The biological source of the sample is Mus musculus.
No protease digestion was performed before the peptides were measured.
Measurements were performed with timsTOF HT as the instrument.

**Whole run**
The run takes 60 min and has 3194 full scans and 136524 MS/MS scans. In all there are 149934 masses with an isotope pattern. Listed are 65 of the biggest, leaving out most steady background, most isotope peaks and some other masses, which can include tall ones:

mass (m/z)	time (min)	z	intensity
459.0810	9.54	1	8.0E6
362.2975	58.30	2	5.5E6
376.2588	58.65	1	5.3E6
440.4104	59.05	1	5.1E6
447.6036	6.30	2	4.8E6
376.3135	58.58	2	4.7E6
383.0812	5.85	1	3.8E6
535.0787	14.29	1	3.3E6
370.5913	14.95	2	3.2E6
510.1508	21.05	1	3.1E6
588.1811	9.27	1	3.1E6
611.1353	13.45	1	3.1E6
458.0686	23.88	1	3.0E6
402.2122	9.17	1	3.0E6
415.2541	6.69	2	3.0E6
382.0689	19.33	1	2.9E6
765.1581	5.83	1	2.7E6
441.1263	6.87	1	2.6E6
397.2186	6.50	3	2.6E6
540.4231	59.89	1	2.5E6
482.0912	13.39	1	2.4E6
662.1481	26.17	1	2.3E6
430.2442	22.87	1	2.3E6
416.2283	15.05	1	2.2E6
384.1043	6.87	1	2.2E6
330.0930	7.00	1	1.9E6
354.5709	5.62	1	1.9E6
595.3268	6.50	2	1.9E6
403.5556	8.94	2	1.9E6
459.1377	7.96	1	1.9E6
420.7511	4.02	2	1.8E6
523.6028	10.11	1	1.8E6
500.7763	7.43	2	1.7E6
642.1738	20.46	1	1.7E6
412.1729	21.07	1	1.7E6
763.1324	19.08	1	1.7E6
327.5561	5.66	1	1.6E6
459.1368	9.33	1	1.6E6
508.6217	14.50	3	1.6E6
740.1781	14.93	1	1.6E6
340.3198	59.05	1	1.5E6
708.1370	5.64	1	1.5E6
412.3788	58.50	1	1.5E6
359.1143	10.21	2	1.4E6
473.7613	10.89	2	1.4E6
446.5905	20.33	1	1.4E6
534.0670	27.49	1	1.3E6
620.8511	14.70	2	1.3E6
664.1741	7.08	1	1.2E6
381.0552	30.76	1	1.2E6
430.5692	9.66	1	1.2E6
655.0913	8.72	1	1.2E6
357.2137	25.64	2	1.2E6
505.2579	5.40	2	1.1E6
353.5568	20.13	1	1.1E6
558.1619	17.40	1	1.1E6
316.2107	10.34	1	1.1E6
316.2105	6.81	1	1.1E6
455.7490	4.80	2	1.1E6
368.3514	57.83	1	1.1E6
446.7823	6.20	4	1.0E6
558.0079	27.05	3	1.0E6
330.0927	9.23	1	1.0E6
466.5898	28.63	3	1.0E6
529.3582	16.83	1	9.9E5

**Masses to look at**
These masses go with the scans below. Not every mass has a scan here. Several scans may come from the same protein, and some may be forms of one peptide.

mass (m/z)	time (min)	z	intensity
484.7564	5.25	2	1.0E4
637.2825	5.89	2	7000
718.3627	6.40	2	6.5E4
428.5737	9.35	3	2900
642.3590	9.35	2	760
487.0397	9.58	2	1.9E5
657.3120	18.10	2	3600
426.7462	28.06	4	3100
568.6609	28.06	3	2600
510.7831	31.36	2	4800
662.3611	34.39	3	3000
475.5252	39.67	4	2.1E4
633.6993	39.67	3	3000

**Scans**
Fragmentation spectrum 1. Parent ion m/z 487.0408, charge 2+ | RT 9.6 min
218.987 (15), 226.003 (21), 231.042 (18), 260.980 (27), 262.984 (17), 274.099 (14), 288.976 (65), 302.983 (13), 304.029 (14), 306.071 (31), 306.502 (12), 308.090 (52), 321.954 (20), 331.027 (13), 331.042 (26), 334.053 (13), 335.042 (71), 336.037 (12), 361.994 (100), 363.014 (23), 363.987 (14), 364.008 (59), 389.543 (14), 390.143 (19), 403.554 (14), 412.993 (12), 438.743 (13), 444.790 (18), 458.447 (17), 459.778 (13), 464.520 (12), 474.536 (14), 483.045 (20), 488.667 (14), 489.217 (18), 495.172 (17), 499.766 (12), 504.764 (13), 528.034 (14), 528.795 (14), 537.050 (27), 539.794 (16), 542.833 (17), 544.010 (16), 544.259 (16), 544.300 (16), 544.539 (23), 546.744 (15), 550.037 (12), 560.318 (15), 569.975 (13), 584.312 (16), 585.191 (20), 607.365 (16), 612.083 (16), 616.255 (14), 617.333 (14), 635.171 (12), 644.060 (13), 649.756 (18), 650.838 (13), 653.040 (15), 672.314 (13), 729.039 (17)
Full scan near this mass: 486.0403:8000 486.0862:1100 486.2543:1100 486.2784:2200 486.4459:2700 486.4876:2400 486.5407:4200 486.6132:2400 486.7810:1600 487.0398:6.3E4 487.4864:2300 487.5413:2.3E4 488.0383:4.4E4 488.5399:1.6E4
Fragment ions: none made
Interpretation: none found

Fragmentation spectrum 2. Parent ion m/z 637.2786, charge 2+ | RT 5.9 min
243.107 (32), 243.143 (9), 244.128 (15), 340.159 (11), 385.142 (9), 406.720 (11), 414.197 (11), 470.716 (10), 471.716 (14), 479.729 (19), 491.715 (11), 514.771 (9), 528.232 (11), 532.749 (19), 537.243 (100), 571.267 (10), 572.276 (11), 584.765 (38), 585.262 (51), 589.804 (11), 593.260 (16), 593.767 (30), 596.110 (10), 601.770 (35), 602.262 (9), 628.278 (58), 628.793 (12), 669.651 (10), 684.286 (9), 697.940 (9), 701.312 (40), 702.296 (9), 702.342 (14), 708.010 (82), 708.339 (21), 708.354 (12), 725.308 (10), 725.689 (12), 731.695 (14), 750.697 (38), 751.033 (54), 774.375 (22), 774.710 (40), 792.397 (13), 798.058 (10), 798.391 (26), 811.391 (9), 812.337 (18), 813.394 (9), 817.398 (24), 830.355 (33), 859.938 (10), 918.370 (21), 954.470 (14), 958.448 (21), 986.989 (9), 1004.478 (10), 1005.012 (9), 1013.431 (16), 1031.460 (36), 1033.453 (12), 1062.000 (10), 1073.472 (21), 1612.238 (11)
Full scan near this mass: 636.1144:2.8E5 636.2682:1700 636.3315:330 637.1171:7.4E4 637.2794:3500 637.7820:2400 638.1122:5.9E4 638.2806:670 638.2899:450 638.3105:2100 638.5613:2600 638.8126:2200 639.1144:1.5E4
Fragment ions: 243.107 [y2]; 572.276 [y5]; 701.312 [y6]; 830.355 [y7]; 958.448 [y8]; 479.729 [y8^2+]; 1073.472 [y9]; 537.243 [y9^2+]; 601.770 [y10^2+]; 702.296 [b6]; 918.370 [b8]; 1031.460 [b9]; 584.765 [b10^2+]; 812.337 [y7-18]; 470.716 [y8-18^2+]; 528.232 [y9-18^2+]; 593.260 [y10-17^2+]; 684.286 [b6-18]; 1013.431 [b9-18]; 628.278 [prec-18^2+]; 244.128 [internal-DK]; 585.262 [b10^2+ isotope]
Interpretation: AEDKEEESLHS, confident
Protein: Heat shock protein 75 kDa, mitochondrial (Trap1, Q9CQN1)

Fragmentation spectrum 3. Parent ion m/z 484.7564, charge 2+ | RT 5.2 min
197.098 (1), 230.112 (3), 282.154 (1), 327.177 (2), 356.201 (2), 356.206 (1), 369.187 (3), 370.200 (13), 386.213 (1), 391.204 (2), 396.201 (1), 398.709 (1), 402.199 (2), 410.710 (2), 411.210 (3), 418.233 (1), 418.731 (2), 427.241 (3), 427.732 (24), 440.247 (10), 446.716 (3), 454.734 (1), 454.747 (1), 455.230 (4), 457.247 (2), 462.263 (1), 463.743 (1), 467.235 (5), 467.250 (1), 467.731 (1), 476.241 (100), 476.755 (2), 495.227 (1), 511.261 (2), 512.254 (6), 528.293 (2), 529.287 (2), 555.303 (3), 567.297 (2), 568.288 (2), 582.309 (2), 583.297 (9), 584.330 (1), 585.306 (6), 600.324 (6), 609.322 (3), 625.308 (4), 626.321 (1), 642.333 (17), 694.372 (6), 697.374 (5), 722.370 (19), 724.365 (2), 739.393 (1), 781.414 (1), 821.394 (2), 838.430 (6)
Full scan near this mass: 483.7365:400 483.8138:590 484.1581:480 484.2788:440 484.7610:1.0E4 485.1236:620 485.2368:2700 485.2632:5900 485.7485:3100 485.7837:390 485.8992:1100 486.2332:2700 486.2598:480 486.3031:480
Fragment ions: 230.112 [y2]; 386.213 [y3]; 457.247 [y4]; 528.293 [y5]; 585.306 [y6]; 642.333 [y7]; 327.177 [b3]; 512.254 [b6]; 583.297 [b7]; 739.393 [b8]; 370.200 [b8^2+]; 418.731 [b9^2+]; 369.187 [y3-17]; 511.261 [y5-17]; 568.288 [y6-17]; 625.308 [y7-17]; 781.414 [y8-17]; 391.204 [y8-17^2+]; 838.430 [y9-17]; 495.227 [b6-17]; 722.370 [b8-17]; 476.241 [prec-17^2+]; 356.201 [internal-GAAR]
Interpretation: [+42.0106]-AGRGGAARPN, confident
Protein: Ras-related protein Rab-5C (Rab5c, P35278)

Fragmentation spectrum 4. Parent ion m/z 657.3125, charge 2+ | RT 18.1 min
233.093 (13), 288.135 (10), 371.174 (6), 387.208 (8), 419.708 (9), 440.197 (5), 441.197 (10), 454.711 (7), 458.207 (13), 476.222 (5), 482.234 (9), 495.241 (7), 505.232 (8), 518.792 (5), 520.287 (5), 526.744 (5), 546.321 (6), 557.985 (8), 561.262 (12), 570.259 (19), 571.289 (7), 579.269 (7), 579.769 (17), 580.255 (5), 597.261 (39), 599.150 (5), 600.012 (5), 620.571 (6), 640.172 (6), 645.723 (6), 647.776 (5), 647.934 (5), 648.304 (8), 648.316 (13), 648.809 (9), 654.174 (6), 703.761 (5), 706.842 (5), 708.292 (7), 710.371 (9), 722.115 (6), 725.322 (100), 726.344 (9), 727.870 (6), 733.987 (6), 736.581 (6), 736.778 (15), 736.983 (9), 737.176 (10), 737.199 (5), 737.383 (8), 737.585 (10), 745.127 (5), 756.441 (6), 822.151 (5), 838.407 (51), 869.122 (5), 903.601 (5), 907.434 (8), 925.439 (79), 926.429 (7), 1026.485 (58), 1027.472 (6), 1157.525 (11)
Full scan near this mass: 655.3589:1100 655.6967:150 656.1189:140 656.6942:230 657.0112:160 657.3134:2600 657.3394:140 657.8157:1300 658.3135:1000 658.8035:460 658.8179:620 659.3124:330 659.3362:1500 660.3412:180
Fragment ions: 482.234 [y4]; 597.261 [y5]; 725.322 [y6]; 838.407 [y7]; 419.708 [y7^2+]; 925.439 [y8]; 1026.485 [y9]; 1157.525 [y10]; 579.269 [y10^2+]; 288.135 [b3]; 476.222 [b5]; 708.292 [y6-17]; 907.434 [y8-18]; 454.711 [y8-17^2+]; 505.232 [y9-17^2+]; 570.259 [y10-18^2+]; 371.174 [b4-18]; 458.207 [b5-18]; 571.289 [b6-18]; 648.304 [prec-18^2+]; 648.809 [prec-18^2+ isotope]
Interpretation: GVMTSIQDRYGS, confident
Protein: ADP-ribosylation factor GTPase-activating protein 3 (Arfgap3, Q9D8S3)

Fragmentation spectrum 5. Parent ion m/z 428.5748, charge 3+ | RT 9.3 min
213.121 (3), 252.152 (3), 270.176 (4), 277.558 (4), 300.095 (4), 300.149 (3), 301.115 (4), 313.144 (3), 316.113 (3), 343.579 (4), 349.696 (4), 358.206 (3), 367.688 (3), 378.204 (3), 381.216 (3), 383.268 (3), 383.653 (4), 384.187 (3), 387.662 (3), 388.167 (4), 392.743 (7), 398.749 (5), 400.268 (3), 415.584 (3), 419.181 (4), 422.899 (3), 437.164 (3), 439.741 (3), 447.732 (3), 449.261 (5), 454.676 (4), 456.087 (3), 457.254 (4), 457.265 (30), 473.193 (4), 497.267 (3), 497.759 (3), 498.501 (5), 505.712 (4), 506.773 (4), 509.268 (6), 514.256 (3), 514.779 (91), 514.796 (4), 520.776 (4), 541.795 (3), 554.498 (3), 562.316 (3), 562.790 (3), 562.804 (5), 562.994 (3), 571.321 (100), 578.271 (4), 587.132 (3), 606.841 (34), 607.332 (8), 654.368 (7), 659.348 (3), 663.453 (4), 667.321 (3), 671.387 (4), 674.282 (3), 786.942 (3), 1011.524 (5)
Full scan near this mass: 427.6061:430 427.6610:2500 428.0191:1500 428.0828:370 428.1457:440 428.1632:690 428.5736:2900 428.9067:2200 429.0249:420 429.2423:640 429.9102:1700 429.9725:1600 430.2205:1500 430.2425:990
Fragment ions: 400.268 [y3]; 392.743 [y6^2+]; 457.265 [y7^2+]; 514.779 [y8^2+]; 571.321 [y9^2+]; 381.216 [y9^3+]; 606.841 [y10^2+]; 270.176 [y4-17^2+]; 654.368 [y5-17]; 1011.524 [y8-17]; 562.316 [y9-18^2+]; 562.804 [y9-17^2+]; 422.899 [prec-17^3+]
Interpretation: AAIDEIDRPKR, confident
Protein: Syndetin (Vps50, Q8CI71)

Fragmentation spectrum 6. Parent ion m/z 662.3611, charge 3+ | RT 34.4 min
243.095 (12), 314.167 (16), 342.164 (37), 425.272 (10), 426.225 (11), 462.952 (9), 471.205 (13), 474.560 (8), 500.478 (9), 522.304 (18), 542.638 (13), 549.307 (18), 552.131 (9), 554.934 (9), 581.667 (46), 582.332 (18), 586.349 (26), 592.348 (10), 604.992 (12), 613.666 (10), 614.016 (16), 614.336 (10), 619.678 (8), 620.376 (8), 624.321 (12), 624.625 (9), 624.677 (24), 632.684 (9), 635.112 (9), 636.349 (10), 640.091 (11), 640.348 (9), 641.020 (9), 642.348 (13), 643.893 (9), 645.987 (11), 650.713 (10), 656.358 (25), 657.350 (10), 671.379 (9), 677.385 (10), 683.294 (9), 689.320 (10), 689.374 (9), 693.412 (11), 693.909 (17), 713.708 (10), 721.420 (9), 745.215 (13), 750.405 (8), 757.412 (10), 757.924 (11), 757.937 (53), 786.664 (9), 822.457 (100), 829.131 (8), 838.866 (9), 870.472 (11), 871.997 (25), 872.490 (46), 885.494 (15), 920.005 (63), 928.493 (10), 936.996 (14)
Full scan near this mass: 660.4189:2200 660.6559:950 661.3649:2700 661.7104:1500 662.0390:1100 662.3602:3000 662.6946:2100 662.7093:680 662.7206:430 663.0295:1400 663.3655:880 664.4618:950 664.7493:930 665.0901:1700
Fragment ions: 522.304 [y9^2+]; 586.349 [y10^2+]; 693.412 [y12^2+]; 757.937 [y13^2+]; 822.457 [y14^2+]; 871.997 [y15^2+]; 581.667 [y15^3+]; 624.677 [y16^3+]; 243.095 [b2]; 342.164 [b3]; 471.205 [b4]; 870.472 [b15^2+]; 920.005 [b16^2+]; 683.294 [b6-18]; 314.167 [a3]; 656.358 [prec-18^3+]; 693.909 [y12^2+ isotope]
Interpretation: [+42.0106]-AEVEETLKRLQSQKGVQ, confident
Protein: Dynein light chain roadblock-type 1 (Dynlrb1, P62627)

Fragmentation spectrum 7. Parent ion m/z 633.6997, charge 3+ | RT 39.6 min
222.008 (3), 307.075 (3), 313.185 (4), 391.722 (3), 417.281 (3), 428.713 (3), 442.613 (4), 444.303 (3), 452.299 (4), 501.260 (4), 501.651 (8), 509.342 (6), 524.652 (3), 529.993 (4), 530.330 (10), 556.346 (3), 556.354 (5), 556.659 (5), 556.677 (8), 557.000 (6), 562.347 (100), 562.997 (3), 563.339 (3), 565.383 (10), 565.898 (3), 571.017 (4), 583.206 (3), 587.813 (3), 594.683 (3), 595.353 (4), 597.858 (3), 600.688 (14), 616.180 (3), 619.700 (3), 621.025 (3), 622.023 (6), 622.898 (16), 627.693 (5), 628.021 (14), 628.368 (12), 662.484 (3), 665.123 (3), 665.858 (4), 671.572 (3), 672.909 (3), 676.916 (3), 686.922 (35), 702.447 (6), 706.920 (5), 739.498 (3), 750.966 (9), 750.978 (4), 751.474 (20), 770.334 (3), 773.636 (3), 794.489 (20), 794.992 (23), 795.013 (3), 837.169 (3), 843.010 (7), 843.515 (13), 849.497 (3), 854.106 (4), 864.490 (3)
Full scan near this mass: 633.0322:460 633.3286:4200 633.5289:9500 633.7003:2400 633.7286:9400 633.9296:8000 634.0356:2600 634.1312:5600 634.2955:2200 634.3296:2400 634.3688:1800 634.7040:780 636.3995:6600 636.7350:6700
Fragment ions: 444.303 [y3]; 452.299 [y7^2+]; 565.383 [y9^2+]; 622.898 [y10^2+]; 686.922 [y11^2+]; 750.978 [y12^2+]; 794.489 [y13^2+]; 529.993 [y13^3+]; 843.010 [y14^2+]; 562.347 [y14^3+]; 600.688 [y15^3+]; 770.334 [b7]; 702.447 [y5-17]; 627.693 [prec-18^3+]; 628.021 [prec-17^3+]; 313.185 [internal-PSK]; 794.992 [y13^2+ isotope]; 843.515 [y14^2+ isotope]
Interpretation: [+42.0106]-GDPSKQDILAIFKRLR, confident
Protein: ADP-ribosylation factor GTPase-activating protein 3 (Arfgap3, Q9D8S3)

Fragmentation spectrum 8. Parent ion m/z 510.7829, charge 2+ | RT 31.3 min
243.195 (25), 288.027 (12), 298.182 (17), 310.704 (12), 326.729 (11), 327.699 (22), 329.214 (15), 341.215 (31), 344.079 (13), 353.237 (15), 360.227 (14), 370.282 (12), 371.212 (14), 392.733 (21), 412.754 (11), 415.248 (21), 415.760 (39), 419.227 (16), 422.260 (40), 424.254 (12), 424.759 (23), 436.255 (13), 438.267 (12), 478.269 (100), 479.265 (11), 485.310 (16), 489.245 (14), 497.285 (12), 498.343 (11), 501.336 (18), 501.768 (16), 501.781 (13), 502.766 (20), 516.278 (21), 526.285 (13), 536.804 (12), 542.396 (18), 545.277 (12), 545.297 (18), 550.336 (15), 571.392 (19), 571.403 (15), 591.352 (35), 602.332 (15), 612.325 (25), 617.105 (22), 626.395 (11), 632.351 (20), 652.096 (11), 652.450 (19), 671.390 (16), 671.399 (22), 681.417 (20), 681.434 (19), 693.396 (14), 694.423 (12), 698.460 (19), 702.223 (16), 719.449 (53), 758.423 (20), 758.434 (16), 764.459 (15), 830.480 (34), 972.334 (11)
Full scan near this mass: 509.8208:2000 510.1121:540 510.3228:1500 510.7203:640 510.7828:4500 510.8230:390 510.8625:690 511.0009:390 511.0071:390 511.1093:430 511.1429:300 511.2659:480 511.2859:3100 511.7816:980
Fragment ions: 478.269 [y4]; 591.352 [y5]; 719.449 [y6]; 360.227 [y6^2+]; 424.254 [y7^2+]; 671.390 [b5]; 758.423 [b6]; 436.255 [b7^2+]; 830.480 [y7-17]; 415.248 [y7-18^2+]; 501.781 [prec-18^2+]; 370.282 [internal-KIK]
Interpretation: [+42.0106]-MQKIKSLM, confident
Protein: Syndetin (Vps50, Q8CI71)

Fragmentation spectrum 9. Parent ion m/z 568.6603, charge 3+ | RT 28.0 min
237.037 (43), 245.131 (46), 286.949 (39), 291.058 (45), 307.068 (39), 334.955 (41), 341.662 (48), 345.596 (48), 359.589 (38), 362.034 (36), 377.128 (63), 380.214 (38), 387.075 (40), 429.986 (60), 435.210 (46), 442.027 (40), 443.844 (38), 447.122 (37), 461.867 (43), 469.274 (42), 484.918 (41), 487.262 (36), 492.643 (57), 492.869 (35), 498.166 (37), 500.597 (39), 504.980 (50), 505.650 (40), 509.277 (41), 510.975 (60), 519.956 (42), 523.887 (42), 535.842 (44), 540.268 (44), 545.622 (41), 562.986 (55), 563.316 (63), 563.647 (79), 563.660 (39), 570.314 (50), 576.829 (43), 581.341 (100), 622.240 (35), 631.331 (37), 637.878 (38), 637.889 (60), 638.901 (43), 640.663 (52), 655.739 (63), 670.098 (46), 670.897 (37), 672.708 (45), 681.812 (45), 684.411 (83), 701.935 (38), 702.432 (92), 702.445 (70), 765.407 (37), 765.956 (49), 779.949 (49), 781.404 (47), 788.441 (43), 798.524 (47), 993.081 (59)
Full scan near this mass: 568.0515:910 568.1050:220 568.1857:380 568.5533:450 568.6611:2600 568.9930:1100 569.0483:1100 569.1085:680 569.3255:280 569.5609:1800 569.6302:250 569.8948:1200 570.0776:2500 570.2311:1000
Fragment ions: 702.432 [y6]; 581.341 [y10^2+]; 637.889 [y11^2+]; 701.935 [y12^2+]; 765.956 [y13^2+]; 510.975 [y13^3+]; 684.411 [y6-18]; 562.986 [prec-17^3+]; 563.316 [prec-17^3+ isotope]; 563.647 [prec-17^3+ 2nd isotope]
Interpretation: [+42.0106]-MQKIKSLMTRQGLK, fairly confident
Protein: Syndetin (Vps50, Q8CI71)

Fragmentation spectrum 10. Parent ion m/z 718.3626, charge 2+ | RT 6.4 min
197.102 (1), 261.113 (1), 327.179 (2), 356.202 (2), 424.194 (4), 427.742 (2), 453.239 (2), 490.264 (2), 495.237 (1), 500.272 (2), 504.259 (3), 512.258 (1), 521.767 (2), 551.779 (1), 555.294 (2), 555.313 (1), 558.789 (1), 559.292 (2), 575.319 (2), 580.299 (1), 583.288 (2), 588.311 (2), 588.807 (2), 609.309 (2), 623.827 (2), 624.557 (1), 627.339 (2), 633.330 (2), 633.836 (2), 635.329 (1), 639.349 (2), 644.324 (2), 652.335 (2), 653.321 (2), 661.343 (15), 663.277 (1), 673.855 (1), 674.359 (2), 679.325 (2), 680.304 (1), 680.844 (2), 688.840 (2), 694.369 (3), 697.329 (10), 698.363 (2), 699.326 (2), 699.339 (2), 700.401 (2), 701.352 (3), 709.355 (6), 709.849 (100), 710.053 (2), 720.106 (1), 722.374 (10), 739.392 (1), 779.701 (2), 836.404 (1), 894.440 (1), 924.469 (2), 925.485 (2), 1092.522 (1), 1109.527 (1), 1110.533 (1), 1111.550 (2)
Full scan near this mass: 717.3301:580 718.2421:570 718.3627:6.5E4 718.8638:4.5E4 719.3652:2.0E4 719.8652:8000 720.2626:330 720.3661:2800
Against scan 3, the neutral mass is about 467.21 Da heavier. Recurring here: scan 3's b3, b6, b7 and b8. Shifted by that mass, divided by the ion's charge: that scan's b9^2+ to 652.335 (b15^2+ here), y2 to 697.329 (y8 here), y4 to 924.469 (y10 here), y7 to 1109.527 (y13 here).
Fragment ions: 697.329 [y8]; 924.469 [y10]; 1109.527 [y13]; 633.330 [y14^2+]; 327.179 [b3]; 512.258 [b6]; 583.288 [b7]; 739.392 [b8]; 504.259 [b11^2+]; 588.311 [b13^2+]; 623.827 [b14^2+]; 652.335 [b15^2+]; 680.304 [y8-17]; 836.404 [y9-17]; 1092.522 [y13-17]; 653.321 [y15-17^2+]; 424.194 [b5-17]; 495.237 [b6-17]; 722.374 [b8-17]; 709.355 [prec-18^2+]; 709.849 [prec-17^2+]; 356.202 [internal-GAAR]; 633.836 [y14^2+ isotope]; 1110.533 [y13 isotope]
Interpretation: [+42.0106]-AGRGGAARPNGPAAGN, confident
Protein: Ras-related protein Rab-5C (Rab5c, P35278)

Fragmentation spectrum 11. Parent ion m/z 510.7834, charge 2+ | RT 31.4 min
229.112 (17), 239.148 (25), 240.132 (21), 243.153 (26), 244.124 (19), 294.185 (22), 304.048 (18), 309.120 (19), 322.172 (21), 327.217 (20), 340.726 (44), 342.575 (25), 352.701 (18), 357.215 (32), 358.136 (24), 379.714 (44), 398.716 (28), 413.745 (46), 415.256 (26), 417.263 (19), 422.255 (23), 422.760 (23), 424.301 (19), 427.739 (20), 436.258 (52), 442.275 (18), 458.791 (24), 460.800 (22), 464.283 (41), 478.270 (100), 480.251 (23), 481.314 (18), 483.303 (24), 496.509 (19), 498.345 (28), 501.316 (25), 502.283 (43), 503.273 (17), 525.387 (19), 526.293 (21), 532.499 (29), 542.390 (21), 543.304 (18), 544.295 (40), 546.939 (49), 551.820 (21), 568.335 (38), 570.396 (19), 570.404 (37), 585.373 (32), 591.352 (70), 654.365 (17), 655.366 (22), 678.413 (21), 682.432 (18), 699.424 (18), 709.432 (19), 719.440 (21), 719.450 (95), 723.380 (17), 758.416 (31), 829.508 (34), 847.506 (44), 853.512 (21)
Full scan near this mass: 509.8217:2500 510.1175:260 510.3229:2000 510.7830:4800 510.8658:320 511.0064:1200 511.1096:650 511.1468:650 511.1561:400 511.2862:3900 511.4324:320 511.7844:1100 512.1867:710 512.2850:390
Same precursor as scan 8 and at about the same time. Shared peaks include scan 8's b6, b7^2+, y4, y5 and y6.
Fragment ions: 478.270 [y4]; 591.352 [y5]; 719.450 [y6]; 847.506 [y7]; 543.304 [b4]; 758.416 [b6]; 379.714 [b6^2+]; 436.258 [b7^2+]; 829.508 [y7-18]; 415.256 [y7-18^2+]; 654.365 [b5-17]; 427.739 [b7-17^2+]
Interpretation: [+42.0106]-MQKIKSLM, confident
Protein: Syndetin (Vps50, Q8CI71)

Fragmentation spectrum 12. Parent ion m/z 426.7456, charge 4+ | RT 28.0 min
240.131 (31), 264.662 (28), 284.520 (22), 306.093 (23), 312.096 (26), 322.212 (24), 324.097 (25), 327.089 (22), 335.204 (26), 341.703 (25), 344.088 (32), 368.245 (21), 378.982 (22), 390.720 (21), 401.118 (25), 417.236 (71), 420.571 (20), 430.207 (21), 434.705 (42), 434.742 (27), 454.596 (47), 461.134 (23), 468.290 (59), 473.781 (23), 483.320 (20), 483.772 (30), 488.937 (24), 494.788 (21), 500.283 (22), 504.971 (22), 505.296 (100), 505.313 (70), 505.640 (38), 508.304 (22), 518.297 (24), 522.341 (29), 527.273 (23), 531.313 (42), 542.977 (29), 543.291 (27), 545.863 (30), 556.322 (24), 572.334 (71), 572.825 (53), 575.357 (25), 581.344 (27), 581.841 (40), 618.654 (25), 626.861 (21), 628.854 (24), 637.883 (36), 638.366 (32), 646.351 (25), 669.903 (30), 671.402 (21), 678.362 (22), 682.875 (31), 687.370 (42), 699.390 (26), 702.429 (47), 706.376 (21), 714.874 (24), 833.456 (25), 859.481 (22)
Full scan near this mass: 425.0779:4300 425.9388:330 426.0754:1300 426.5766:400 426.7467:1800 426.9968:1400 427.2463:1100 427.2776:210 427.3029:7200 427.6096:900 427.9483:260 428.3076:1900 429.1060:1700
The same neutral mass as scan 9, at another charge and at about the same time. The peaks in common include that scan's y6, y10^2+ and y11^2+.
Fragment ions: 702.429 [y6]; 833.456 [y7]; 417.236 [y7^2+]; 473.781 [y8^2+]; 581.344 [y10^2+]; 637.883 [y11^2+]; 468.290 [y12^3+]; 430.207 [b3]; 543.291 [b4]; 671.402 [b5]; 420.571 [b10^3+]; 572.334 [y10-18^2+]; 572.825 [y10-17^2+]
Interpretation: [+42.0106]-MQKIKSLMTRQGLK, confident
Protein: Syndetin (Vps50, Q8CI71)

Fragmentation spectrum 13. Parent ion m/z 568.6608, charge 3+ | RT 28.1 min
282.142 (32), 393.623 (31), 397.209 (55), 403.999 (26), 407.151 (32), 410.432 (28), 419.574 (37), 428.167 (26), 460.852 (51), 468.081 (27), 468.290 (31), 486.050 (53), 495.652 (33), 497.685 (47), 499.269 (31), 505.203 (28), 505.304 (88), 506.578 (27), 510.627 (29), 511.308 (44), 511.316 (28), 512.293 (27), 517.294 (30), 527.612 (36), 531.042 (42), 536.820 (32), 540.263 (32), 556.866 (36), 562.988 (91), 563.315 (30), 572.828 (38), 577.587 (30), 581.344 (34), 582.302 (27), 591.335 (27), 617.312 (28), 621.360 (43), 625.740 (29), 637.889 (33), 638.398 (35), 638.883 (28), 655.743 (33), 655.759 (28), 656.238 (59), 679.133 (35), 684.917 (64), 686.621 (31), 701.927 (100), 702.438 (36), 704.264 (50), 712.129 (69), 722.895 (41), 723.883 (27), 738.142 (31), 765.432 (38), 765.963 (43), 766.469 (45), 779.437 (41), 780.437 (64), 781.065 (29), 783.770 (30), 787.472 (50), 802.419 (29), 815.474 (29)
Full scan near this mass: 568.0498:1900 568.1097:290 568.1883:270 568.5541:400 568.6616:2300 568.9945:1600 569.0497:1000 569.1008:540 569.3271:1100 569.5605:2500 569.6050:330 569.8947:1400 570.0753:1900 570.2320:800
Same precursor as scan 9 and at about the same time. The peaks in common include that scan's y6, y10^2+, y11^2+, y12^2+ and y13^2+.
Fragment ions: 702.438 [y6]; 517.294 [y9^2+]; 581.344 [y10^2+]; 637.889 [y11^2+]; 701.927 [y12^2+]; 468.290 [y12^3+]; 765.963 [y13^2+]; 722.895 [b12^2+]; 779.437 [b13^2+]; 572.828 [y10-17^2+]; 562.988 [prec-17^3+]; 766.469 [y13^2+ isotope]
Interpretation: [+42.0106]-MQKIKSLMTRQGLK, confident
Protein: Syndetin (Vps50, Q8CI71)

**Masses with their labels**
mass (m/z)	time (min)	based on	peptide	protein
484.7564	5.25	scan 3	[+42.0106]-AGRGGAARPN	Rab5c
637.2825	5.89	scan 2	AEDKEEESLHS	Trap1
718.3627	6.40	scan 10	[+42.0106]-AGRGGAARPNGPAAGN	Rab5c
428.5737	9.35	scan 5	AAIDEIDRPKR	Vps50
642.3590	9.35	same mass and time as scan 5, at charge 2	AAIDEIDRPKR	Vps50
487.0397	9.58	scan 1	unlabelled	-
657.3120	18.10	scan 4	GVMTSIQDRYGS	Arfgap3
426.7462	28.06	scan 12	[+42.0106]-MQKIKSLMTRQGLK	Vps50
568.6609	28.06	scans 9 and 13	[+42.0106]-MQKIKSLMTRQGLK	Vps50
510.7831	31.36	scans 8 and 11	[+42.0106]-MQKIKSLM	Vps50
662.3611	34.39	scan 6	[+42.0106]-AEVEETLKRLQSQKGVQ	Dynlrb1
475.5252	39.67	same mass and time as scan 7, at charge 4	[+42.0106]-GDPSKQDILAIFKRLR	Arfgap3
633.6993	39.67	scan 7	[+42.0106]-GDPSKQDILAIFKRLR	Arfgap3

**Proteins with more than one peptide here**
- Scans 3 and 10: 2 peptides of Ras-related protein Rab-5C (Rab5c, P35278). These scans cover residues 2-17 of its 216 residues.
- Scans 4 and 7: 2 peptides of ADP-ribosylation factor GTPase-activating protein 3 (Arfgap3, Q9D8S3). These scans cover residues 2-17 and 512-523 of its 523 residues.
- Scans 5, 8, 9, 11, 12 and 13: 3 peptides of Syndetin (Vps50, Q8CI71). These scans cover residues 1-14 and 954-964 of its 964 residues.